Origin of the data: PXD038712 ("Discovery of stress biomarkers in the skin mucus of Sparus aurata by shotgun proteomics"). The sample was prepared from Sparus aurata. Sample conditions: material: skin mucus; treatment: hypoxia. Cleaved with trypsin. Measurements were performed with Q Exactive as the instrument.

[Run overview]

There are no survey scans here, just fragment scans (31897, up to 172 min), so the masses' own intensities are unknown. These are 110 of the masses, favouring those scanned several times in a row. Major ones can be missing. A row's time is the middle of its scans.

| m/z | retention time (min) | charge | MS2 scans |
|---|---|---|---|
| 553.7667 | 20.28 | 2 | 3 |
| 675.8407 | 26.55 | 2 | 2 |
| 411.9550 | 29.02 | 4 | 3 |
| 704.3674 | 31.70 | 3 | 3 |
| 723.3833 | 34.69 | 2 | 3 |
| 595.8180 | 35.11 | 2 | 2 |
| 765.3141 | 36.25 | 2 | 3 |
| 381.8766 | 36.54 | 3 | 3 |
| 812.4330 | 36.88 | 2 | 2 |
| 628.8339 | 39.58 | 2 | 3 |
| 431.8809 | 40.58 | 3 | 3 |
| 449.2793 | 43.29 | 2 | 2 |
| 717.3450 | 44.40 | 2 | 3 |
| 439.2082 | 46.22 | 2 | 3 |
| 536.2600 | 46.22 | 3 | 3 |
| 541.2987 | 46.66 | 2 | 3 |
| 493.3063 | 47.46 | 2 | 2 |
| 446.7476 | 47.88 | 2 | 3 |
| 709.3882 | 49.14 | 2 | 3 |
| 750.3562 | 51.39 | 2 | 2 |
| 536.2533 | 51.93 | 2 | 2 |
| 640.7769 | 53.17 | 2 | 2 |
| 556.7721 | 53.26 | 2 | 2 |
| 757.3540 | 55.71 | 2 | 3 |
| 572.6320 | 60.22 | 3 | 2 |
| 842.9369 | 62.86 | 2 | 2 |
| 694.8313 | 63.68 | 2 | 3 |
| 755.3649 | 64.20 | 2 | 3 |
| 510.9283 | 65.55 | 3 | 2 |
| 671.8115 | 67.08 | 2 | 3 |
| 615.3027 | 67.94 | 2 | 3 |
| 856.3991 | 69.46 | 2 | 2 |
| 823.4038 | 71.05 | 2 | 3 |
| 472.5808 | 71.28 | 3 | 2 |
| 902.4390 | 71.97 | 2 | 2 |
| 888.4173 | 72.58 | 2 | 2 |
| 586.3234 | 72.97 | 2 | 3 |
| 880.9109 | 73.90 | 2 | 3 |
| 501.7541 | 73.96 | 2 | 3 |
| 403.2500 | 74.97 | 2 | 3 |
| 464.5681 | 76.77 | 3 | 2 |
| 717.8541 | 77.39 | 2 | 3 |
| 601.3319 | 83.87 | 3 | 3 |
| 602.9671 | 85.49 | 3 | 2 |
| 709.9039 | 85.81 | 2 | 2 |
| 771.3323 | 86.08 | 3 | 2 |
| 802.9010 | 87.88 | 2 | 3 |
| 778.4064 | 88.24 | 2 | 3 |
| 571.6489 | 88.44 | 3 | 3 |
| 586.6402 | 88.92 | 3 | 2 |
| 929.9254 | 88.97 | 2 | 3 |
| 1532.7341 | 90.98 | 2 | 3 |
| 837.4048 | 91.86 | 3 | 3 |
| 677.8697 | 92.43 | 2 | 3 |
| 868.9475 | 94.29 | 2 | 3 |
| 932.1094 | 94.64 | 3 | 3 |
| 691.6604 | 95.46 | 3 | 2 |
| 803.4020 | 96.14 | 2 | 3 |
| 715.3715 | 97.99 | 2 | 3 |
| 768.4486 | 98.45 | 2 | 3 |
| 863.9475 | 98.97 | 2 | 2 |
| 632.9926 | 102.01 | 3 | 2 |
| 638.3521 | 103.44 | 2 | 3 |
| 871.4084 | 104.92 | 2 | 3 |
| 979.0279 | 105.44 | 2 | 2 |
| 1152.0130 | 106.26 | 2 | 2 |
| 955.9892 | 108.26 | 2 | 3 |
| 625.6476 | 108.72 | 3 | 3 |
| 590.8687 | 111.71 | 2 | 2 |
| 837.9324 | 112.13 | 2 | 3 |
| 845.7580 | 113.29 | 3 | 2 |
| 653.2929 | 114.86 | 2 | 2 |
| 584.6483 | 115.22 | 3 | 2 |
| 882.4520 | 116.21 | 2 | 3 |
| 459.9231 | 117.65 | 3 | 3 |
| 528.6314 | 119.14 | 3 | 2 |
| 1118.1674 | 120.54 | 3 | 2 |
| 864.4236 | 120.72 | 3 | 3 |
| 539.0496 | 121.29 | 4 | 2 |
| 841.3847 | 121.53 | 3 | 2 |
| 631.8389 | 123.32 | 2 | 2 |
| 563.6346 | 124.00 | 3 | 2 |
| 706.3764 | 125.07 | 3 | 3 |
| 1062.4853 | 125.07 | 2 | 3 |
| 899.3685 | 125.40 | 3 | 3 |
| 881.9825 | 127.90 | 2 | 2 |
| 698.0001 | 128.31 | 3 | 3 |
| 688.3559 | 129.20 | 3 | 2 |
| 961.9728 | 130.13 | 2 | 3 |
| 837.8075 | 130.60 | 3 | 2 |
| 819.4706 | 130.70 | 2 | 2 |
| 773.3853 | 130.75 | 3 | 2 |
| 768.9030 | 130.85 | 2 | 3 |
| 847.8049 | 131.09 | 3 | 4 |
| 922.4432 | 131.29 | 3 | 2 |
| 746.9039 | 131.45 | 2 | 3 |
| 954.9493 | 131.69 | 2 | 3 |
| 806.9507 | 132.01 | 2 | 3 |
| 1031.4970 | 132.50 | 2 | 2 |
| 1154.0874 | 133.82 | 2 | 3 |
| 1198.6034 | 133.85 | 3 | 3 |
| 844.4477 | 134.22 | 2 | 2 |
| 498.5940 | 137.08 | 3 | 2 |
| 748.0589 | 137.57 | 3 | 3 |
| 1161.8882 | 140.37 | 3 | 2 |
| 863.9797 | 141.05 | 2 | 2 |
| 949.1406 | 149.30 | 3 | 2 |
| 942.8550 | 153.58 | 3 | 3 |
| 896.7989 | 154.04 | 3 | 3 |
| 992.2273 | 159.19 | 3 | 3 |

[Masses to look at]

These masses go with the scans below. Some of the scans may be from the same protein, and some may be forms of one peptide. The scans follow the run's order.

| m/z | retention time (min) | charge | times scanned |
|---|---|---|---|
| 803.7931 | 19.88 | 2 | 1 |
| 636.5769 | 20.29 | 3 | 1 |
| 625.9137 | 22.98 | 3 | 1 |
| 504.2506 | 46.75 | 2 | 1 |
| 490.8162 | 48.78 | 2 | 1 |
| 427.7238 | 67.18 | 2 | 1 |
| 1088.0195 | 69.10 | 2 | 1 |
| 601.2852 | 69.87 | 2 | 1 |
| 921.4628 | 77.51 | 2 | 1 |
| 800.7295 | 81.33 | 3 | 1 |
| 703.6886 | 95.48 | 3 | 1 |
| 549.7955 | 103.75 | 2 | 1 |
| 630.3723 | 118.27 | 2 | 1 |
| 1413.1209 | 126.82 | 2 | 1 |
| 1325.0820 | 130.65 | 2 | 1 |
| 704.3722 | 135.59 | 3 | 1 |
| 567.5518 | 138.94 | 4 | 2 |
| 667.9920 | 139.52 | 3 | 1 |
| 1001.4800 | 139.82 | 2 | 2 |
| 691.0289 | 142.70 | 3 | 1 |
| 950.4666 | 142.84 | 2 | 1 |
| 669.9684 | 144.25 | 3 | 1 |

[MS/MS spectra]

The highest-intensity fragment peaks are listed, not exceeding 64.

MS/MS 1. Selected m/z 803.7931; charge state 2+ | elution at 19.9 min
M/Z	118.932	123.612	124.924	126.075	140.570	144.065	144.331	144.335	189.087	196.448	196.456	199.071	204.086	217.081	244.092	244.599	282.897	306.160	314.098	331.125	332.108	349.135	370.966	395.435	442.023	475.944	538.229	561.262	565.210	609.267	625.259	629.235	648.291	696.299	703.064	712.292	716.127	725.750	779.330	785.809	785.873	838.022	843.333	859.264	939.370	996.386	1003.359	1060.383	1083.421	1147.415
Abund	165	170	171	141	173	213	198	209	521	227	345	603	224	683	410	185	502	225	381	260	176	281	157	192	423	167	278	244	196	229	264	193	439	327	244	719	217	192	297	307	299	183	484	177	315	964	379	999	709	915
Peak labels: {"538.229": "y4+", "625.259": "y5+ +S", "712.292": "y6+ +S", "843.333": "y7+ +M", "1003.359": "y8+ +C[Carbamidomethyl]", "1060.383": "y9+ +G", "1147.415": "y10+ +S", "217.081": "b2+ +DT", "332.108": "b3+ +D", "561.262": "y5-CH4SO+", "648.291": "y6-CH4SO+", "779.330": "y7-CH4SO+", "939.370": "y8-CH4SO+", "996.386": "y9-CH4SO+", "1083.421": "y10-CH4SO+", "565.210": "y10-H2O++", "629.235": "y11-H2O++", "199.071": "b2-H2O+", "314.098": "b3-H2O+", "189.087": "a2+", "244.092": "internal DQ", "331.125": "internal DQS"}
Best hit: DTDQSGC[Carbamidomethyl]MSSSEM[Oxidation]R
Certainty: 95%
Protein: Calpain-2 catalytic subunit (LOC115597147, A0A671YMV5)

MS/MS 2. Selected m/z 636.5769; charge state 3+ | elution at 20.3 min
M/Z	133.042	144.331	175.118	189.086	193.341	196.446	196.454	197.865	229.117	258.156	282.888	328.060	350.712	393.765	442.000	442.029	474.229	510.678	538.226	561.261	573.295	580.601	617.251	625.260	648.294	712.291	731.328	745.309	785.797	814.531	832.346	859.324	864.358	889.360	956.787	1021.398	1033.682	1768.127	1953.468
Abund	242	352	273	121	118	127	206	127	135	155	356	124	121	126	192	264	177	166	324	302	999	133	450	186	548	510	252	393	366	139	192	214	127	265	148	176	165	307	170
Against scan 1, this peptide measures about 301.14 Da heavier. Shared peaks include that scan's y4+, y5+ and y6+.
Peak labels: {"175.118": "y1+ +R", "538.226": "y4+ +SEM[Oxidation]", "625.260": "y5+ +S", "712.291": "y6+ +S", "859.324": "y7+ +M[Oxidation]", "617.251": "b5+", "745.309": "b6+ +Q", "832.346": "b7+ +S", "889.360": "b8+ +G", "474.229": "y4-CH4SO+", "561.261": "y5-CH4SO+", "648.294": "y6-CH4SO+", "258.156": "a2+", "133.042": "C(cam) immonium"}
Best hit: ERDTDQSGC[Carbamidomethyl]M[Oxidation]SSSEM[Oxidation]R
Certainty: 99%
Protein: Calpain-2 catalytic subunit (LOC115597147, A0A671YMV5)

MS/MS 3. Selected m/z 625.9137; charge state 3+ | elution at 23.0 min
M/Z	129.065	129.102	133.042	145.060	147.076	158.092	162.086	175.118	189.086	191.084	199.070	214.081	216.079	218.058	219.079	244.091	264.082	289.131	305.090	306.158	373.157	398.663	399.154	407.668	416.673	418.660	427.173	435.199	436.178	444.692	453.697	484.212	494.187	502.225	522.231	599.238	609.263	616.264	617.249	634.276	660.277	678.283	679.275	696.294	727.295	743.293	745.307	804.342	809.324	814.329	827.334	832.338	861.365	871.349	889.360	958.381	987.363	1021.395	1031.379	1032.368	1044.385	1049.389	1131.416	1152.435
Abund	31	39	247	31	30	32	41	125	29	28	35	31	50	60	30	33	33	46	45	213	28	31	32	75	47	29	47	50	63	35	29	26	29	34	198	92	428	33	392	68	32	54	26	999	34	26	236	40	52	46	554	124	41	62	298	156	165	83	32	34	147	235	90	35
Relative to scan 2, the neutral mass is about 31.99 Da lighter. The peaks in common include scan 2's b5+, b6+, b7+, b8+ and y1+. Moved by the same mass: that scan's y7+ to 827.334.
Peak labels: {"175.118": "y1+ +R", "306.158": "y2+ +M", "435.199": "y3+ +E", "522.231": "y4+ +S", "609.263": "y5+ +S", "696.294": "y6+ +S", "827.334": "y7+ +M", "987.363": "y8+ +C[Carbamidomethyl]", "494.187": "y8++", "1044.385": "y9+ +G", "1131.416": "y10+ +S", "502.225": "b4+", "617.249": "b5+ +D", "745.307": "b6+ +Q", "373.157": "b6++", "832.338": "b7+ +S", "416.673": "b7++", "889.360": "b8+ +G", "1049.389": "b9+ +C[Carbamidomethyl]", "158.092": "y1-NH3+", "289.131": "y2-NH3+", "678.283": "y6-H2O+", "809.324": "y7-H2O+", "484.212": "b4-H2O+", "599.238": "b5-H2O+", "727.295": "b6-H2O+", "814.329": "b7-H2O+", "407.668": "b7-H2O++", "871.349": "b8-H2O+", "436.178": "b8-H2O++", "1031.379": "b9-H2O+", "1032.368": "b9-NH3+", "804.342": "a7+", "861.365": "a8+", "1021.395": "a9+", "145.060": "internal SG", "191.084": "internal MS-CO", "218.058": "internal GC[Carbamidomethyl]", "219.079": "internal MS", "244.091": "internal DQ", "305.090": "internal SGC[Carbamidomethyl]", "133.042": "C(cam) immonium"}
Best hit: ERDTDQSGC[Carbamidomethyl]MSSSEMR
Certainty: 99%
Protein: Calpain-2 catalytic subunit (LOC115597147, A0A671YMV5)

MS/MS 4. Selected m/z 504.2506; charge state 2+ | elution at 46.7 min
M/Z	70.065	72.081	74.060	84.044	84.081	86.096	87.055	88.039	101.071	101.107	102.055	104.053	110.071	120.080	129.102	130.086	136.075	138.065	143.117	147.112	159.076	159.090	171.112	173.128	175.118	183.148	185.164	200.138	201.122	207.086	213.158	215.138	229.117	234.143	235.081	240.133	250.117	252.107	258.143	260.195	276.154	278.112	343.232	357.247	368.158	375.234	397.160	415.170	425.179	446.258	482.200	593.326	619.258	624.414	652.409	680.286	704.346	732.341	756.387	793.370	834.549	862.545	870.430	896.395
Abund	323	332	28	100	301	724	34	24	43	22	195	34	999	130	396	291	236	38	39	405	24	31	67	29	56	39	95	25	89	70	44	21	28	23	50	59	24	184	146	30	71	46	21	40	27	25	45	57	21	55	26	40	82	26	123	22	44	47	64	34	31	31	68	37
Peak labels: {"147.112": "y1+ +K", "276.154": "y2+ +E", "446.258": "y4+ +GL", "593.326": "y5+ +F", "756.387": "y6+ +Y", "870.430": "y7+ +N", "252.107": "b2+ +HN", "415.170": "b3+ +Y", "619.258": "b5+ +FG", "732.341": "b6+ +L", "129.102": "y1-H2O+", "130.086": "y1-NH3+", "258.143": "y2-H2O+", "235.081": "b2-NH3+", "397.160": "b3-H2O+", "704.346": "a6+", "143.117": "internal GL-CO", "171.112": "internal GL", "250.117": "internal NY-CO", "278.112": "internal NY", "368.158": "internal YFG", "425.179": "internal NYF", "482.200": "internal NYFG", "84.044": "E-H2O immonium", "84.081": "K-NH3 immonium", "86.096": "L/I immonium", "87.055": "N immonium", "101.107": "K immonium", "102.055": "E immonium", "110.071": "H immonium", "120.080": "F immonium", "136.075": "Y immonium"}
Best hit: HNYFGLEK
Certainty: 99%
Protein: UDP-N-acetylhexosamine pyrophosphorylase (UAP1, A0A671W0J6)

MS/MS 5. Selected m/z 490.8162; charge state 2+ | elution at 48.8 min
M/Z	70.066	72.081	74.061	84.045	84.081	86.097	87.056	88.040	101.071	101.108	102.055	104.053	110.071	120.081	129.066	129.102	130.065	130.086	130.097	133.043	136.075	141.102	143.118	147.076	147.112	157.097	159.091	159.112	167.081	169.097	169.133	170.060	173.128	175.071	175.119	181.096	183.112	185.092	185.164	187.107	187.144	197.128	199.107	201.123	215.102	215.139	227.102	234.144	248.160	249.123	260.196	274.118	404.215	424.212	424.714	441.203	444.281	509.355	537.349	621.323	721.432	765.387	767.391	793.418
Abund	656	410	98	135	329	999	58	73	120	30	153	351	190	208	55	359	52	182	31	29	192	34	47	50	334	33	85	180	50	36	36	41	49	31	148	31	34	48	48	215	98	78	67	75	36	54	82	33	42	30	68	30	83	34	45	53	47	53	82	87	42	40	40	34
Peak labels: {"147.112": "y1+ +K", "260.196": "y2+ +L", "444.281": "y4+ +PS", "537.349": "b5+", "721.432": "b7+ +PS", "129.102": "y1-H2O+", "130.086": "y1-NH3+", "509.355": "a5+", "70.066": "P immonium", "72.081": "V immonium", "84.081": "K-NH3 immonium", "86.097": "L/I immonium", "101.108": "K immonium"}
Best hit: RVPAIPSLK
Certainty: 90%
Protein: a variant or close relative of UDP-N-acetylhexosamine pyrophosphorylase (UAP1, A0A671W0J6)

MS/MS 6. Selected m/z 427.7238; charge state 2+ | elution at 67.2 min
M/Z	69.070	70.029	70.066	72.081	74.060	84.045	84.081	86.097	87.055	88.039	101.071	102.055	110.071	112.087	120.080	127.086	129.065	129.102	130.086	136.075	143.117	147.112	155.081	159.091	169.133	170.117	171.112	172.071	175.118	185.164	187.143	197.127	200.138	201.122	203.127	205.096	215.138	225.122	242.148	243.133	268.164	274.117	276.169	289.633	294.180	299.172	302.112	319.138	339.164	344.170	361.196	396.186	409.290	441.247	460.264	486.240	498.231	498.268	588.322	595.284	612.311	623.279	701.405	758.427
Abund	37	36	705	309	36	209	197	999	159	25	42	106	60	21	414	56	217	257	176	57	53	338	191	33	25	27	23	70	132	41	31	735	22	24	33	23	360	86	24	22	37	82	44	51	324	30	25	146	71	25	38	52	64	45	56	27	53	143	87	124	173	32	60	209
Peak labels: {"147.112": "y1+ +K", "294.180": "y2+ +F", "441.247": "y3+ +F", "498.268": "y4+ +G", "612.311": "y5+ +N", "243.133": "b2+ +EI", "129.102": "y1-H2O+", "130.086": "y1-NH3+", "276.169": "y2-H2O+", "595.284": "y5-NH3+", "225.122": "b2-H2O+", "339.164": "b3-H2O+", "396.186": "b4-H2O+", "102.055": "a1+", "215.138": "a2+", "172.071": "internal NG", "205.096": "internal GF", "319.138": "internal NGF", "84.045": "E-H2O immonium", "84.081": "K-NH3 immonium", "86.097": "L/I immonium", "87.055": "N immonium", "120.080": "F immonium"}
Best hit: EINGFFK
Certainty: 99%
Protein: UDP-N-acetylhexosamine pyrophosphorylase (UAP1, A0A671W0J6)

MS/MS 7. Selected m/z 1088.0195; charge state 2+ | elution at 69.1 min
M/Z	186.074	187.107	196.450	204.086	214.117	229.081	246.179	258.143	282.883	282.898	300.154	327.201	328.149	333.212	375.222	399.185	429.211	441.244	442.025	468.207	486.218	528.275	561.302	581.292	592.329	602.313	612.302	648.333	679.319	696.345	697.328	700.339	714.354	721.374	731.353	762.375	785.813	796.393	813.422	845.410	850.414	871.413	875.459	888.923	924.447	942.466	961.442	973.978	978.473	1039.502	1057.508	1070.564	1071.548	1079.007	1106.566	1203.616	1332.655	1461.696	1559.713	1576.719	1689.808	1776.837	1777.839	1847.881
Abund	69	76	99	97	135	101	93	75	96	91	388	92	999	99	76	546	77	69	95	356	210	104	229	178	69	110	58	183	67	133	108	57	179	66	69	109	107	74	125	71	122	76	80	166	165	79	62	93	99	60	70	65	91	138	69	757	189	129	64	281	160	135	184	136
Peak labels: {"246.179": "y2+ +VK", "333.212": "y3+ +S", "592.329": "y6+ +STA", "721.374": "y7+ +E", "850.414": "y8+ +E", "978.473": "y9+ +Q", "1106.566": "y10+ +K", "1203.616": "y11+ +P", "602.313": "y11++", "1332.655": "y12+ +E", "1461.696": "y13+ +E", "731.353": "y13++", "1576.719": "y14+ +D", "1689.808": "y15+ +L", "845.410": "y15++", "1776.837": "y16+ +S", "888.923": "y16++", "1847.881": "y17+ +A", "924.447": "y17++", "973.978": "y18++ +V", "229.081": "b2+ +[Acetyl]-AD", "328.149": "b3+ +V", "399.185": "b4+ +A", "486.218": "b5+ +S", "961.442": "y9-NH3+", "1559.713": "y14-NH3+", "468.207": "b5-H2O+", "581.292": "b6-H2O+", "300.154": "a3+", "1079.007": "prec-H2O++", "187.107": "internal SV", "258.143": "internal VAS", "1777.839": "y16+ isotope"}
Best hit: [Acetyl]-ADVASLDEEPKQEESTASVK
Certainty: 99%
Protein: Myelin expression factor 2 (MYEF2, A0A671XXY5)

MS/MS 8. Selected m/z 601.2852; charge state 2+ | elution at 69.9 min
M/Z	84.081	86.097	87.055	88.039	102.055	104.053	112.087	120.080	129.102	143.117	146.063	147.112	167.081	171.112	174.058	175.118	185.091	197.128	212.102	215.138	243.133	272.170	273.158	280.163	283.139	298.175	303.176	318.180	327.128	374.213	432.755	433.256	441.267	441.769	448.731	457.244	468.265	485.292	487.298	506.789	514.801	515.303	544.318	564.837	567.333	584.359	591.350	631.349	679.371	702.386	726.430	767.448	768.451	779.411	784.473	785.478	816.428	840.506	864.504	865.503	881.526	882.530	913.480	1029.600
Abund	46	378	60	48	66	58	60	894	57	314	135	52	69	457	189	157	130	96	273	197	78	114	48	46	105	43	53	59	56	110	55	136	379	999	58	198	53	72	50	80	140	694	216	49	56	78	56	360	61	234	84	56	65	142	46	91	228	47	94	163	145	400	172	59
Peak labels: {"175.118": "y1+ +R", "303.176": "y2+ +Q", "374.213": "y3+ +A", "487.298": "y4+ +L", "544.318": "y5+ +G", "631.349": "y6+ +S", "702.386": "y7+ +A", "816.428": "y8+ +N", "913.480": "y9+ +P", "457.244": "y9++", "174.058": "b1+ +[Acetyl]-M", "448.731": "y9-NH3++", "146.063": "a1+", "283.139": "internal PNA", "327.128": "internal DPN", "86.097": "L/I immonium", "87.055": "N immonium", "88.039": "D immonium", "104.053": "M immonium", "112.087": "R-NH3 immonium"}
Best hit: [Acetyl]-MDPNASGLAQR
Certainty: 99%
Protein: UDP-N-acetylhexosamine pyrophosphorylase (UAP1, A0A671W0J6)

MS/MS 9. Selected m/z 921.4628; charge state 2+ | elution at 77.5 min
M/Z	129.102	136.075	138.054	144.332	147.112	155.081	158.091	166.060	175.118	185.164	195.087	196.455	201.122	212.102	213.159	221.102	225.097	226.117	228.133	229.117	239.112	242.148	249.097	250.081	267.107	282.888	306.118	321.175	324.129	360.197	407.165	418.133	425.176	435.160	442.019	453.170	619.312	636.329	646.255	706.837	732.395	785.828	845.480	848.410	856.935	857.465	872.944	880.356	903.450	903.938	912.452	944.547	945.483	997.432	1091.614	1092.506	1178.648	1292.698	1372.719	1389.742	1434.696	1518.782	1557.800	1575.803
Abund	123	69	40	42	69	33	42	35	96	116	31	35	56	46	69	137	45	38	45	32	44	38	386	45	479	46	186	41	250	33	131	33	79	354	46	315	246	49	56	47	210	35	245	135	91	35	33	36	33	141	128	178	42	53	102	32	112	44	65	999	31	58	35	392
Peak labels: {"175.118": "y1+ +R", "360.197": "y3+ +AN", "619.312": "y6+ +GTT", "732.395": "y7+ +L", "845.480": "y8+ +I", "944.547": "y9+ +V", "1091.614": "y10+ +F", "1178.648": "y11+ +S", "1292.698": "y12+ +N", "1389.742": "y13+ +P", "1518.782": "y14+ +E", "1575.803": "y15+ +G", "856.935": "y16++ +H", "267.107": "b2+ +EH", "324.129": "b3+ +G", "453.170": "b4+ +E", "997.432": "b9+", "158.091": "y1-NH3+", "1372.719": "y13-NH3+", "1557.800": "y15-H2O+", "249.097": "b2-H2O+", "306.118": "b3-H2O+", "435.160": "b4-H2O+", "646.255": "b6-H2O+", "880.356": "b8-H2O+", "1092.506": "b10-H2O+", "239.112": "a2+", "425.176": "a4+", "912.452": "prec-H2O++", "185.164": "internal VI-CO", "195.087": "internal HG", "212.102": "internal PN", "213.159": "internal VI"}
Best hit: EHGEPNSFVILGTTANR
Certainty: 99%
Protein: GDP-mannose pyrophosphorylase Aa (GMPPA, A0A671XKA4)

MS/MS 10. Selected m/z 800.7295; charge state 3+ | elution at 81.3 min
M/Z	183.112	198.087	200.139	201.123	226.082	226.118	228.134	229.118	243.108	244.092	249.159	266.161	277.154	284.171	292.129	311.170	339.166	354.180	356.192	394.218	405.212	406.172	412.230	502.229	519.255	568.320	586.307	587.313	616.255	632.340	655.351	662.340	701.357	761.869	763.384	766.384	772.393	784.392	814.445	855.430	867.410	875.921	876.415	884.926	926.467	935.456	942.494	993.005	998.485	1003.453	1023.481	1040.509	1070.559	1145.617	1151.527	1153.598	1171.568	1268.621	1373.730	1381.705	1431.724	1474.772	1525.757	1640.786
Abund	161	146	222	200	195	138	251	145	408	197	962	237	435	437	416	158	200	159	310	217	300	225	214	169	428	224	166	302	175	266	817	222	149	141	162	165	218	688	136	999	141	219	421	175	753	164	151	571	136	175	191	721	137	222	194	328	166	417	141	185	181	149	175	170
Peak labels: no ion series assigned
Best hit: no peptide assigned

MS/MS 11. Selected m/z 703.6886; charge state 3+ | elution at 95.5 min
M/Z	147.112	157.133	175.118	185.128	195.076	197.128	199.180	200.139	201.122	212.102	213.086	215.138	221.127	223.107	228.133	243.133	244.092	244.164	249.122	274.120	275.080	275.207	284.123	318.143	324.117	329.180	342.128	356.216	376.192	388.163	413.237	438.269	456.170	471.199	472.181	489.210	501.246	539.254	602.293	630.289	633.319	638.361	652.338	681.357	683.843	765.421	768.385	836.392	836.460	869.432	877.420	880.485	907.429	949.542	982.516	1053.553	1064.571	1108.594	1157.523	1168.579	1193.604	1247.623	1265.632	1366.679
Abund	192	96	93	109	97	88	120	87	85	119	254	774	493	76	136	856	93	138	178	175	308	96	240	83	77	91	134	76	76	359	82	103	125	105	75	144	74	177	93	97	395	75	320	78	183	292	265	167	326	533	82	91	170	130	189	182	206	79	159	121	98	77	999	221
Peak labels: {"147.112": "y1+ +K", "275.207": "y2+ +K", "438.269": "y3+ +Y", "681.357": "y5+ +NE", "768.385": "y6+ +S", "869.432": "y7+ +T", "982.516": "y8+ +L", "1053.553": "y9+ +A", "1168.579": "y10+ +D", "1265.632": "y11+ +P", "633.319": "y11++", "1366.679": "y12+ +T", "683.843": "y12++", "877.420": "y15++ +C[Carbamidomethyl]NL", "243.133": "b2+ +LE", "356.216": "b3+ +I", "630.289": "b5+ +C[Carbamidomethyl]N", "1247.623": "y11-H2O+", "215.138": "a2+", "602.293": "a5+", "157.133": "internal AL-CO", "185.128": "internal AL", "200.139": "internal NL-CO", "213.086": "internal PD", "228.133": "internal NL", "244.092": "internal NE", "274.120": "internal IC[Carbamidomethyl]", "275.080": "internal C[Carbamidomethyl]N", "284.123": "internal PDA", "329.180": "internal NLT", "388.163": "internal IC[Carbamidomethyl]N", "489.210": "internal C[Carbamidomethyl]NLT", "501.246": "internal IC[Carbamidomethyl]NL"}
Best hit: LEIC[Carbamidomethyl]NLTPDALTSNEYKK
Certainty: 99%
Protein: Calpain-2 catalytic subunit (LOC115597147, A0A671YMV5)

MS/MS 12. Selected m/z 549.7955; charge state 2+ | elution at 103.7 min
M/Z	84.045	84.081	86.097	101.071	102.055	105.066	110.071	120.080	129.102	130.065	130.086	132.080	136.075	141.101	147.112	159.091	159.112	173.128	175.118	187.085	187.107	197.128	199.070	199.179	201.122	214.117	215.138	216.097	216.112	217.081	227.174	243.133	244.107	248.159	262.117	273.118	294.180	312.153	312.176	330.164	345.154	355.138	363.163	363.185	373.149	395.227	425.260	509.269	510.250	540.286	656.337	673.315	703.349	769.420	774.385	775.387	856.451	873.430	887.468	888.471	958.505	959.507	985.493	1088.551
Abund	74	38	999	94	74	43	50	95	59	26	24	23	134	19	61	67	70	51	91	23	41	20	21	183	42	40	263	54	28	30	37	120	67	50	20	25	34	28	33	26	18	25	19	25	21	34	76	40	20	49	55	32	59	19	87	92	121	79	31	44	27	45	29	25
Peak labels: {"147.112": "y1+ +K", "294.180": "y2+ +F", "395.227": "y3+ +T", "509.269": "y4+ +N", "656.337": "y5+ +F", "769.420": "y6+ +L", "856.451": "y7+ +S", "985.493": "y8+ +E", "243.133": "b2+ +LE", "330.164": "b3+ +S", "129.102": "y1-H2O+", "130.086": "y1-NH3+", "312.153": "b3-H2O+", "215.138": "a2+", "173.128": "internal SL-CO", "199.070": "internal ES-H2O", "201.122": "internal SL", "216.097": "internal NT", "217.081": "internal ES", "262.117": "internal FN", "345.154": "internal FNT-H2O", "363.163": "internal FNT", "84.045": "E-H2O immonium", "84.081": "K-NH3 immonium", "86.097": "L/I immonium", "102.055": "E immonium", "120.080": "F immonium"}
Best hit: LESLFNTFK
Certainty: 99%
Protein: Calpain-2 catalytic subunit (LOC115597147, A0A671YMV5)

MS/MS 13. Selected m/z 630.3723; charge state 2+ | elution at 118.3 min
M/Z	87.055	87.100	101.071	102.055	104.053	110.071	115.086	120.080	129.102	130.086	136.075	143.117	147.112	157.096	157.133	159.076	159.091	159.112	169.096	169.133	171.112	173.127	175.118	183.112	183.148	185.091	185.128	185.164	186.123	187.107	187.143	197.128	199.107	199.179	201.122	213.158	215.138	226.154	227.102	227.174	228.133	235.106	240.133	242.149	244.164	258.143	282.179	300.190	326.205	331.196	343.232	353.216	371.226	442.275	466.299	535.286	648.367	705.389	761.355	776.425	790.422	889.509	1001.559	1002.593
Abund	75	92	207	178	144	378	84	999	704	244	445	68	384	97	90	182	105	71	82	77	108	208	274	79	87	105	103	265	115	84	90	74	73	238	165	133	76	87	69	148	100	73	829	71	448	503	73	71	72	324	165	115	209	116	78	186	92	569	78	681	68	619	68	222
Peak labels: {"147.112": "y1+ +K", "244.164": "y2+ +P", "331.196": "y3+ +S", "535.286": "y5+ +GF", "648.367": "y6+ +L", "705.389": "y7+ +G", "776.425": "y8+ +A", "889.509": "y9+ +L", "1002.593": "y10+ +I", "159.076": "b2+ +AS", "258.143": "b3+ +V", "371.226": "b4+ +I", "129.102": "y1-H2O+", "130.086": "y1-NH3+", "226.154": "y2-H2O+", "240.133": "b3-H2O+", "353.216": "b4-H2O+", "466.299": "b5-H2O+", "343.232": "a4+", "143.117": "internal GL-CO", "157.096": "internal SP-CO", "157.133": "internal LA-CO", "159.112": "internal SV-CO", "169.096": "internal SV-H2O", "171.112": "internal GL", "185.091": "internal SP", "185.128": "internal LA", "185.164": "internal VI-CO", "187.107": "internal SV", "199.179": "internal IL-CO", "213.158": "internal VI", "227.174": "internal IL", "228.133": "internal GLG", "235.106": "internal FS", "242.149": "internal LAG", "282.179": "internal SVI-H2O", "300.190": "internal SVI", "120.080": "F immonium"}
Best hit: ASVILAGLGFSPK
Certainty: 99%
Protein: ATP-binding cassette sub-family F member 3 (ABCF3, A0A671TF75)

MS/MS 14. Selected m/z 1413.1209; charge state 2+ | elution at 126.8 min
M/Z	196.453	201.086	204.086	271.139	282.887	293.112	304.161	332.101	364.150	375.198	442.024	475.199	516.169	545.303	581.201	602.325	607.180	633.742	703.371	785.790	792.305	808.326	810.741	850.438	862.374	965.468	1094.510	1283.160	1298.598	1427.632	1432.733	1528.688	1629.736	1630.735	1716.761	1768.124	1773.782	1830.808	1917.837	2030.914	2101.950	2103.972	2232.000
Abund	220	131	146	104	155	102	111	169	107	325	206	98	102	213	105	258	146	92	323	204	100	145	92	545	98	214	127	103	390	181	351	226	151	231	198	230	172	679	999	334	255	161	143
Peak labels: {"304.161": "y2+ +ER", "375.198": "y3+ +A", "545.303": "y5+ +GI", "602.325": "y6+ +G", "703.371": "y7+ +T", "850.438": "y8+ +F", "965.468": "y9+ +D", "1094.510": "y10+ +E", "1298.598": "y12+ +GF", "1427.632": "y13+ +E", "1528.688": "y14+ +T", "1629.736": "y15+ +T", "1716.761": "y16+ +S", "1773.782": "y17+ +G", "1830.808": "y18+ +G", "1917.837": "y19+ +S", "2030.914": "y20+ +L", "2101.950": "y21+ +A", "271.139": "b3+ +VNG", "201.086": "internal EA", "293.112": "internal YE", "332.101": "internal NGC[Carbamidomethyl]", "364.150": "internal YEA", "1630.735": "y15+ isotope"}
Best hit: VNGC[Carbamidomethyl]YEALSGGSTTEGFEDFTGGIAER picked at isotope +1
Certainty: 95%
Protein: Calpain-2 catalytic subunit (LOC115597147, A0A671YMV5)

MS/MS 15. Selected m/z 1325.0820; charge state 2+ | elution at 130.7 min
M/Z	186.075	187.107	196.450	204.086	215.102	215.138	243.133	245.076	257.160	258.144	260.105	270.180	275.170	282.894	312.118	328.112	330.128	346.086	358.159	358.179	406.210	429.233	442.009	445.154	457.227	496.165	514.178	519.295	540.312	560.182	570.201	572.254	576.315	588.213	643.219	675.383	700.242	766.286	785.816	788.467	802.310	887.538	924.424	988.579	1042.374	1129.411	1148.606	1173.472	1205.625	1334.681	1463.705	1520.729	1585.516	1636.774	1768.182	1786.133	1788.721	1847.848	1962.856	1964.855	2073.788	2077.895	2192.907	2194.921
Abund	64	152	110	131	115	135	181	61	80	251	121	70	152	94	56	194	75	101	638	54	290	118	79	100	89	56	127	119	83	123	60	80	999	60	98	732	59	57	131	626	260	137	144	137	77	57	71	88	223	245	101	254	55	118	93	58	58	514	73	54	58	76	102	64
Peak labels: {"275.170": "y2+ +QK", "406.210": "y3+ +M", "519.295": "y4+ +L", "576.315": "y5+ +G", "675.383": "y6+ +V", "788.467": "y7+ +I", "887.538": "y8+ +V", "988.579": "y9+ +T", "1148.606": "y10+ +C[Carbamidomethyl]", "1205.625": "y11+ +G", "1334.681": "y12+ +E", "1463.705": "y13+ +E", "1520.729": "y14+ +G", "1847.848": "y17+ +PDD", "924.424": "y17++", "1962.856": "y18+ +D", "2077.895": "y19+ +D", "2192.907": "y20+ +D", "243.133": "b2+ +LE", "358.159": "b3+ +D", "457.227": "b4+ +V", "572.254": "b5+ +D", "802.310": "b7+ +DD", "1129.411": "b10+ +PDD", "257.160": "y2-H2O+", "258.144": "y2-NH3+", "215.138": "a2+", "429.233": "a4+", "187.107": "internal DV-CO", "215.102": "internal DV", "245.076": "internal ED", "260.105": "internal MQ", "270.180": "internal IVG", "328.112": "internal DDP", "330.128": "internal DVD", "346.086": "internal DDD", "445.154": "internal DVDD", "514.178": "internal PDDGE", "643.219": "internal PDDGEE"}
Best hit: LEDVDDDPDDGEEGC[Carbamidomethyl]TVIVGLMQK
Certainty: 99%
Protein: Calpain-2 catalytic subunit (LOC115597147, A0A671YMV5)

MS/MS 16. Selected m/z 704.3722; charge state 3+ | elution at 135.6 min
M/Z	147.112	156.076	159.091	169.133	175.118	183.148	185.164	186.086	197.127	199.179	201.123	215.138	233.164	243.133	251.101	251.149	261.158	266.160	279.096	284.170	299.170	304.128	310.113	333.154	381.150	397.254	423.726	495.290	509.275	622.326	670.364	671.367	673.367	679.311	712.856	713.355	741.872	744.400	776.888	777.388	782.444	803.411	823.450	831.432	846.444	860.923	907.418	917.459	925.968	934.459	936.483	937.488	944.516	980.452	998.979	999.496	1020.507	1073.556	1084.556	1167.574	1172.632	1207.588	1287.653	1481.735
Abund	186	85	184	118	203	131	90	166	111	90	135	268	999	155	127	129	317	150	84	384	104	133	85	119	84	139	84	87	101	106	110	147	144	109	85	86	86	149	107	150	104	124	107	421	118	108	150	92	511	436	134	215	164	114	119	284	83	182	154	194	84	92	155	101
Peak labels: {"147.112": "y1+ +K", "284.170": "y2+ +H", "397.254": "y3+ +L", "673.367": "y5+ +FE", "744.400": "y6+ +A", "831.432": "y7+ +S", "944.516": "y8+ +I", "1073.556": "y9+ +E", "1172.632": "y10+ +V", "1287.653": "y11+ +D", "712.856": "y12++ +H", "1481.735": "y13+ +G", "776.888": "y14++ +A", "925.968": "y17++ +GQL", "999.496": "y18++ +F", "261.158": "b2+ +LF", "1167.574": "b11+", "266.160": "y2-H2O+", "509.275": "y4-NH3+", "917.459": "y17-NH3++", "233.164": "a2+", "186.086": "internal GQ", "201.123": "internal IS", "215.138": "internal EI-CO", "243.133": "internal EI", "251.149": "internal LH", "299.170": "internal GQL", "310.113": "internal GHD", "333.154": "internal FGQ", "381.150": "internal AGHD", "713.355": "y12++ isotope", "777.388": "y14++ isotope"}
Best hit: LFGQLAGHDVEISAFELHK
Certainty: 99%
Protein: Calpain-2 catalytic subunit (LOC115597147, A0A671YMV5)

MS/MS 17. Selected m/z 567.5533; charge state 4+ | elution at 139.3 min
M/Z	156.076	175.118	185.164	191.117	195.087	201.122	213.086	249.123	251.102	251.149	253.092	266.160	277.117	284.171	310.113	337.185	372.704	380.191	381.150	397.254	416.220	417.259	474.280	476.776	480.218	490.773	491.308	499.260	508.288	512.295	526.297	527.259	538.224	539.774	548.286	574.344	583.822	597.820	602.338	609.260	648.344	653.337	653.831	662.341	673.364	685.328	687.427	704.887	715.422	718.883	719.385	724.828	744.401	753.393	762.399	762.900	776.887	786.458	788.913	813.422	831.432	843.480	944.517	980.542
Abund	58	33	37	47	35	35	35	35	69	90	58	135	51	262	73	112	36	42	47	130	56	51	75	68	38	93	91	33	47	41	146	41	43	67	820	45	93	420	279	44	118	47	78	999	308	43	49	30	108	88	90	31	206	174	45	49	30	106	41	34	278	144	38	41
Relative to scan 16, this peptide measures about 156.09 Da heavier. Shared peaks include that scan's y2+, y3+, y5+, y6+, y7+, y8+ and y14++.
Peak labels: {"284.171": "y2+ +HK", "397.254": "y3+ +L", "526.297": "y4+ +E", "673.364": "y5+ +F", "337.185": "y5++", "744.401": "y6+ +A", "372.704": "y6++", "831.432": "y7+ +S", "416.220": "y7++", "944.517": "y8+ +I", "776.887": "y14++", "417.259": "b3+ +RLF", "474.280": "b4+ +G", "602.338": "b5+ +Q", "715.422": "b6+ +L", "786.458": "b7+ +A", "843.480": "b8+ +G", "980.542": "b9+ +H", "490.773": "b9++", "548.286": "b10++ +D", "597.820": "b11++ +V", "662.341": "b12++ +E", "718.883": "b13++ +I", "762.399": "b14++ +S", "266.160": "y2-H2O+", "508.288": "y4-H2O+", "813.422": "y7-H2O+", "539.774": "b10-NH3++", "653.337": "b12-H2O++", "653.831": "b12-NH3++", "753.393": "b14-H2O++", "788.913": "b15-H2O++", "574.344": "a5+", "687.427": "a6+", "195.087": "internal GH", "201.122": "internal IS", "249.123": "internal FE-CO", "251.149": "internal LH", "253.092": "internal HD", "277.117": "internal FE", "310.113": "internal GHD", "380.191": "internal ELH", "381.150": "internal AGHD", "527.259": "internal FELH", "719.385": "b13++ isotope", "762.900": "b14++ isotope"}
Best hit: RLFGQLAGHDVEISAFELHK
Certainty: 99%
Protein: Calpain-2 catalytic subunit (LOC115597147, A0A671YMV5)

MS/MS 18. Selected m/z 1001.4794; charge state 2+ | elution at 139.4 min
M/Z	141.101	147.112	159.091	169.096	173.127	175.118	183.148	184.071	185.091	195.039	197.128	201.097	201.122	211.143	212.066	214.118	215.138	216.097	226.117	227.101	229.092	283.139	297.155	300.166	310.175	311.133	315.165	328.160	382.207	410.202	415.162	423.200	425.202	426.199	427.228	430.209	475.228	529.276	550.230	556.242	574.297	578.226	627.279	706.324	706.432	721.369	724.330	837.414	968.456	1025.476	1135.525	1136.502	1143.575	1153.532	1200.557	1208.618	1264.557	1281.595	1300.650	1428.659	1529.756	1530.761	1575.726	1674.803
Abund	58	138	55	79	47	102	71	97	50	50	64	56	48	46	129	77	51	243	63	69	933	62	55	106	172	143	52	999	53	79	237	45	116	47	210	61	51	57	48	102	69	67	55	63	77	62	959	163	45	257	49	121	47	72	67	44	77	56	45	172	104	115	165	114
Peak labels: {"147.112": "y1+ +K", "310.175": "y2+ +Y", "425.202": "y3+ +D", "556.242": "y4+ +M", "627.279": "y5+ +A", "724.330": "y6+ +P", "837.414": "y7+ +L", "968.456": "y8+ +M", "1025.476": "y9+ +G", "1153.532": "y10+ +Q", "1281.595": "y11+ +Q", "1428.659": "y12+ +F", "1575.726": "y13+ +F", "1674.803": "y14+ +V", "229.092": "b2+ +NN", "328.160": "b3+ +V", "427.228": "b4+ +V", "574.297": "b5+ +F", "721.369": "b6+ +F", "706.324": "y6-H2O+", "1135.525": "y10-H2O+", "1136.502": "y10-NH3+", "1264.557": "y11-NH3+", "212.066": "b2-NH3+", "311.133": "b3-NH3+", "410.202": "b4-NH3+", "201.097": "a2+", "300.166": "a3+", "141.101": "internal PA-CO", "169.096": "internal PA", "183.148": "internal LP-CO", "211.143": "internal LP", "214.118": "internal NV", "415.162": "internal PAMD", "423.200": "internal FFQ", "430.209": "internal QGML", "578.226": "internal PAMDY"}
Best hit: NNVVFFQQGMLPAMDYK
Certainty: 99%
Protein: UDP-N-acetylhexosamine pyrophosphorylase (UAP1, A0A671W0J6)

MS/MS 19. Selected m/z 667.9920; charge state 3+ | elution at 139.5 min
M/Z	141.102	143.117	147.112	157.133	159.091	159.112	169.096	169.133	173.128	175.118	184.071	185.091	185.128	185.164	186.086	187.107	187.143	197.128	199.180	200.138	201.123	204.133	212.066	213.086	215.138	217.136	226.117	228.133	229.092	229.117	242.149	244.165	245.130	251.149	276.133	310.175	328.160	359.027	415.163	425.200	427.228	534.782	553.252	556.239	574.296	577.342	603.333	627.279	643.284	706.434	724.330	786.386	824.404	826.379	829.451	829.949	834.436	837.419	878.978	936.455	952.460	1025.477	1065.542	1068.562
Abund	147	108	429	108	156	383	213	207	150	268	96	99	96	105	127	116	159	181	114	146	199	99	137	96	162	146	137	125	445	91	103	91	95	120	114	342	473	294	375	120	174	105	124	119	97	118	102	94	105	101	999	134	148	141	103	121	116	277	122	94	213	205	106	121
Same neutral mass as scan 18, at another charge and at about the same time. The peaks in common include that scan's y1+, y2+, y3+, y4+, y5+, y6+, y7+ and y9+.
Peak labels: {"147.112": "y1+ +K", "310.175": "y2+ +Y", "425.200": "y3+ +D", "556.239": "y4+ +M", "627.279": "y5+ +A", "724.330": "y6+ +P", "837.419": "y7+ +L", "1025.477": "y9+ +GM", "229.092": "b2+ +NN", "328.160": "b3+ +V", "427.228": "b4+ +V", "574.296": "b5+ +F", "212.066": "b2-NH3+", "415.163": "internal PAMD"}
Best hit: NNVVFFQQGMLPAMDYK
Certainty: 99%
Protein: UDP-N-acetylhexosamine pyrophosphorylase (UAP1, A0A671W0J6)

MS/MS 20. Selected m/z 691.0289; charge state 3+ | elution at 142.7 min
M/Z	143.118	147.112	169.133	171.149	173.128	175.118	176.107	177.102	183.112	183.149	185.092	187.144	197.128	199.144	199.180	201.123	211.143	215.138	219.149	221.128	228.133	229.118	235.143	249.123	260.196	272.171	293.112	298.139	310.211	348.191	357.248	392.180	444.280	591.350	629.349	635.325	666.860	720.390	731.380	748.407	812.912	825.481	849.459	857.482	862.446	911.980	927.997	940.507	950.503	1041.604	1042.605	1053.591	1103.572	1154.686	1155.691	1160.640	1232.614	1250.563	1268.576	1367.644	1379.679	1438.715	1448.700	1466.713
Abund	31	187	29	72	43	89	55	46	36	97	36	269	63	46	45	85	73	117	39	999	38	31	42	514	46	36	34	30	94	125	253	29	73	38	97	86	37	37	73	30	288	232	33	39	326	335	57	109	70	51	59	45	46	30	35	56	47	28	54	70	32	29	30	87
Peak labels: {"147.112": "y1+ +K", "260.196": "y2+ +L", "357.248": "y3+ +P", "444.280": "y4+ +S", "591.350": "y5+ +F", "720.390": "y6+ +E", "666.860": "y11++", "731.380": "y12++ +E", "812.912": "y13++ +Y", "862.446": "y14++ +V", "911.980": "y15++ +V", "249.123": "b2+ +TF", "348.191": "b3+ +V", "221.128": "a2+", "171.149": "internal VV-CO", "183.149": "internal PL-CO", "185.092": "internal SP", "199.144": "internal VV", "201.123": "internal EV-CO", "211.143": "internal PL", "229.118": "internal EV", "293.112": "internal YE", "392.180": "internal VYE"}
Best hit: TFVVYEVLREDEFSPLK
Certainty: 99%
Protein: UDP-N-acetylhexosamine pyrophosphorylase (UAP1, A0A671W0J6)

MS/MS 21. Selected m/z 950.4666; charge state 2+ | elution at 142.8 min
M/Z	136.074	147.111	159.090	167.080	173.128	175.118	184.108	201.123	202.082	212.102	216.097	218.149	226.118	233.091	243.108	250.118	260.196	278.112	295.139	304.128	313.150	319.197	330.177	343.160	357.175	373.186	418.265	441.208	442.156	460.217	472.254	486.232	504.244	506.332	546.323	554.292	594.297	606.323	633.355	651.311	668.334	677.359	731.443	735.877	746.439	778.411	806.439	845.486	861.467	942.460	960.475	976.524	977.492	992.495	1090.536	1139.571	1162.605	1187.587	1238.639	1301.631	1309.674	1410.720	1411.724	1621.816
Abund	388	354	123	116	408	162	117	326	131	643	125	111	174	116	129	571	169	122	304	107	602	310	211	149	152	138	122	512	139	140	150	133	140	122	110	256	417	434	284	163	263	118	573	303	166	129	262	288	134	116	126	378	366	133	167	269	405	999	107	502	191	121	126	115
Peak labels: {"147.111": "y1+ +K", "260.196": "y2+ +I", "506.332": "y4+ +FV", "731.443": "y6+ +PQ", "845.486": "y7+ +N", "976.524": "y8+ +M", "1162.605": "y9+ +W", "1309.674": "y10+ +F", "1410.720": "y11+ +T", "1621.816": "y13+ +PN", "278.112": "b2+ +NY", "250.118": "a2+", "295.139": "internal PNT-H2O", "313.150": "internal PNT", "373.186": "internal PQF", "460.217": "internal PNTF", "472.254": "internal PQFV", "136.074": "Y immonium", "159.090": "W immonium", "1411.724": "y11+ isotope"}
Best hit: NYPNTFWMNPQFVIK picked at isotope +1
Certainty: 99%
Protein: Calpain-2 catalytic subunit (LOC115597147, A0A671YMV5)

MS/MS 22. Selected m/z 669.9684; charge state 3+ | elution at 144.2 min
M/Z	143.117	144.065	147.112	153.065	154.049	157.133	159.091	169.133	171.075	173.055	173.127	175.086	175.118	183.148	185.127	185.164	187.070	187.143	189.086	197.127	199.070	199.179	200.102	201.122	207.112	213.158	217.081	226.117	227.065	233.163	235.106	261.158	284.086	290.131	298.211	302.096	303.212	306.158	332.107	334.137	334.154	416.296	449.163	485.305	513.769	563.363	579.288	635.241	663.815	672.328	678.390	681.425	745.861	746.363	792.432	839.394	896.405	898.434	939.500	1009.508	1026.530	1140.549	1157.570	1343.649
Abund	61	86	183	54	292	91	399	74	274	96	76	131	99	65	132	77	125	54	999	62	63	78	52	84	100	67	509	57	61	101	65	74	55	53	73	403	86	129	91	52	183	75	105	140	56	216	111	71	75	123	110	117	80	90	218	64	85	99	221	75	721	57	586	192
Peak labels: {"147.112": "y1+ +K", "303.212": "y2+ +R", "416.296": "y3+ +L", "563.363": "y4+ +F", "678.390": "y5+ +D", "792.432": "y6+ +N", "939.500": "y7+ +F", "1026.530": "y8+ +S", "513.769": "y8++", "1157.570": "y9+ +M", "579.288": "y9++", "1343.649": "y10+ +W", "672.328": "y10++", "745.861": "y11++ +F", "896.405": "y14++ +DGE", "217.081": "b2+ +SE", "332.107": "b3+ +D", "1009.508": "y8-NH3+", "1140.549": "y9-NH3+", "663.815": "y10-NH3++", "199.070": "b2-H2O+", "189.086": "a2+", "173.055": "internal DG", "187.070": "internal GE", "207.112": "internal SF-CO", "233.163": "internal FL-CO", "235.106": "internal SF", "261.158": "internal FL", "284.086": "internal EDG-H2O", "302.096": "internal EDG", "306.158": "internal FW-CO", "334.137": "internal GEF", "334.154": "internal FW", "449.163": "internal DGEF", "159.091": "W immonium", "746.363": "y11++ isotope"}
Best hit: SEDGEFWMSFNDFLRK
Certainty: 99%
Protein: Calpain-2 catalytic subunit (LOC115597147, A0A671YMV5)

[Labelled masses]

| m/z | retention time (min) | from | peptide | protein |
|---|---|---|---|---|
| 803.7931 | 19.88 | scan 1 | DTDQSGC[Carbamidomethyl]MSSSEM[Oxidation]R | Calpain-2 catalytic subunit (A0A671YMV5) |
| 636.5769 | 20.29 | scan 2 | ERDTDQSGC[Carbamidomethyl]M[Oxidation]SSSEM[Oxidation]R | Calpain-2 catalytic subunit (A0A671YMV5) |
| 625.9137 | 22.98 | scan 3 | ERDTDQSGC[Carbamidomethyl]MSSSEMR | Calpain-2 catalytic subunit (A0A671YMV5) |
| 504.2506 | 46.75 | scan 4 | HNYFGLEK | UAP1 |
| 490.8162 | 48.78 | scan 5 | RVPAIPSLK | a variant or close relative of UAP1 |
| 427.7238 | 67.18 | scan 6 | EINGFFK | UAP1 |
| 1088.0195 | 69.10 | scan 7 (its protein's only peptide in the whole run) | [Acetyl]-ADVASLDEEPKQEESTASVK | MYEF2 (rests on one peptide) |
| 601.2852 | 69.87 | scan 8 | [Acetyl]-MDPNASGLAQR | UAP1 |
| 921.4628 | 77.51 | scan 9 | EHGEPNSFVILGTTANR | GMPPA |
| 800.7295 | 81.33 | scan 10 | not assigned | - |
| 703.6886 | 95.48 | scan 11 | LEIC[Carbamidomethyl]NLTPDALTSNEYKK | Calpain-2 catalytic subunit (A0A671YMV5) |
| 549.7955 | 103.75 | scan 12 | LESLFNTFK | Calpain-2 catalytic subunit (A0A671YMV5) |
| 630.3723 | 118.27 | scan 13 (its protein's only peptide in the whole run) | ASVILAGLGFSPK | ABCF3 (rests on one peptide) |
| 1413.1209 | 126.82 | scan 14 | VNGC[Carbamidomethyl]YEALSGGSTTEGFEDFTGGIAER picked at isotope +1 | Calpain-2 catalytic subunit (A0A671YMV5) |
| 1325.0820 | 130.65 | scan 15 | LEDVDDDPDDGEEGC[Carbamidomethyl]TVIVGLMQK | Calpain-2 catalytic subunit (A0A671YMV5) |
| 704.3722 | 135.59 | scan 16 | LFGQLAGHDVEISAFELHK | Calpain-2 catalytic subunit (A0A671YMV5) |
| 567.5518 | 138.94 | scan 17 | RLFGQLAGHDVEISAFELHK | Calpain-2 catalytic subunit (A0A671YMV5) |
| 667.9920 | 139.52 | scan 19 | NNVVFFQQGMLPAMDYK | UAP1 |
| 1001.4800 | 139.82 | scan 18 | NNVVFFQQGMLPAMDYK | UAP1 |
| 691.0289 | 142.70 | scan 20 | TFVVYEVLREDEFSPLK | UAP1 |
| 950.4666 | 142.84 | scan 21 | NYPNTFWMNPQFVIK picked at isotope +1 | Calpain-2 catalytic subunit (A0A671YMV5) |
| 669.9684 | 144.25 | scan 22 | SEDGEFWMSFNDFLRK | Calpain-2 catalytic subunit (A0A671YMV5) |

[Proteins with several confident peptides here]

- Scans 1, 2, 3, 11, 12, 14, 15, 16, 17, 21 and 22: 10 peptides of Calpain-2 catalytic subunit (LOC115597147, A0A671YMV5). These scans cover residues 188-214, 319-334, 338-355, 376-414, 536-555, 613-628 and 669-677 of its 700 residues.
- Scans 4, 5, 6, 8, 18, 19 and 20: 6 peptides of UDP-N-acetylhexosamine pyrophosphorylase (UAP1, A0A671W0J6) or of its close relatives.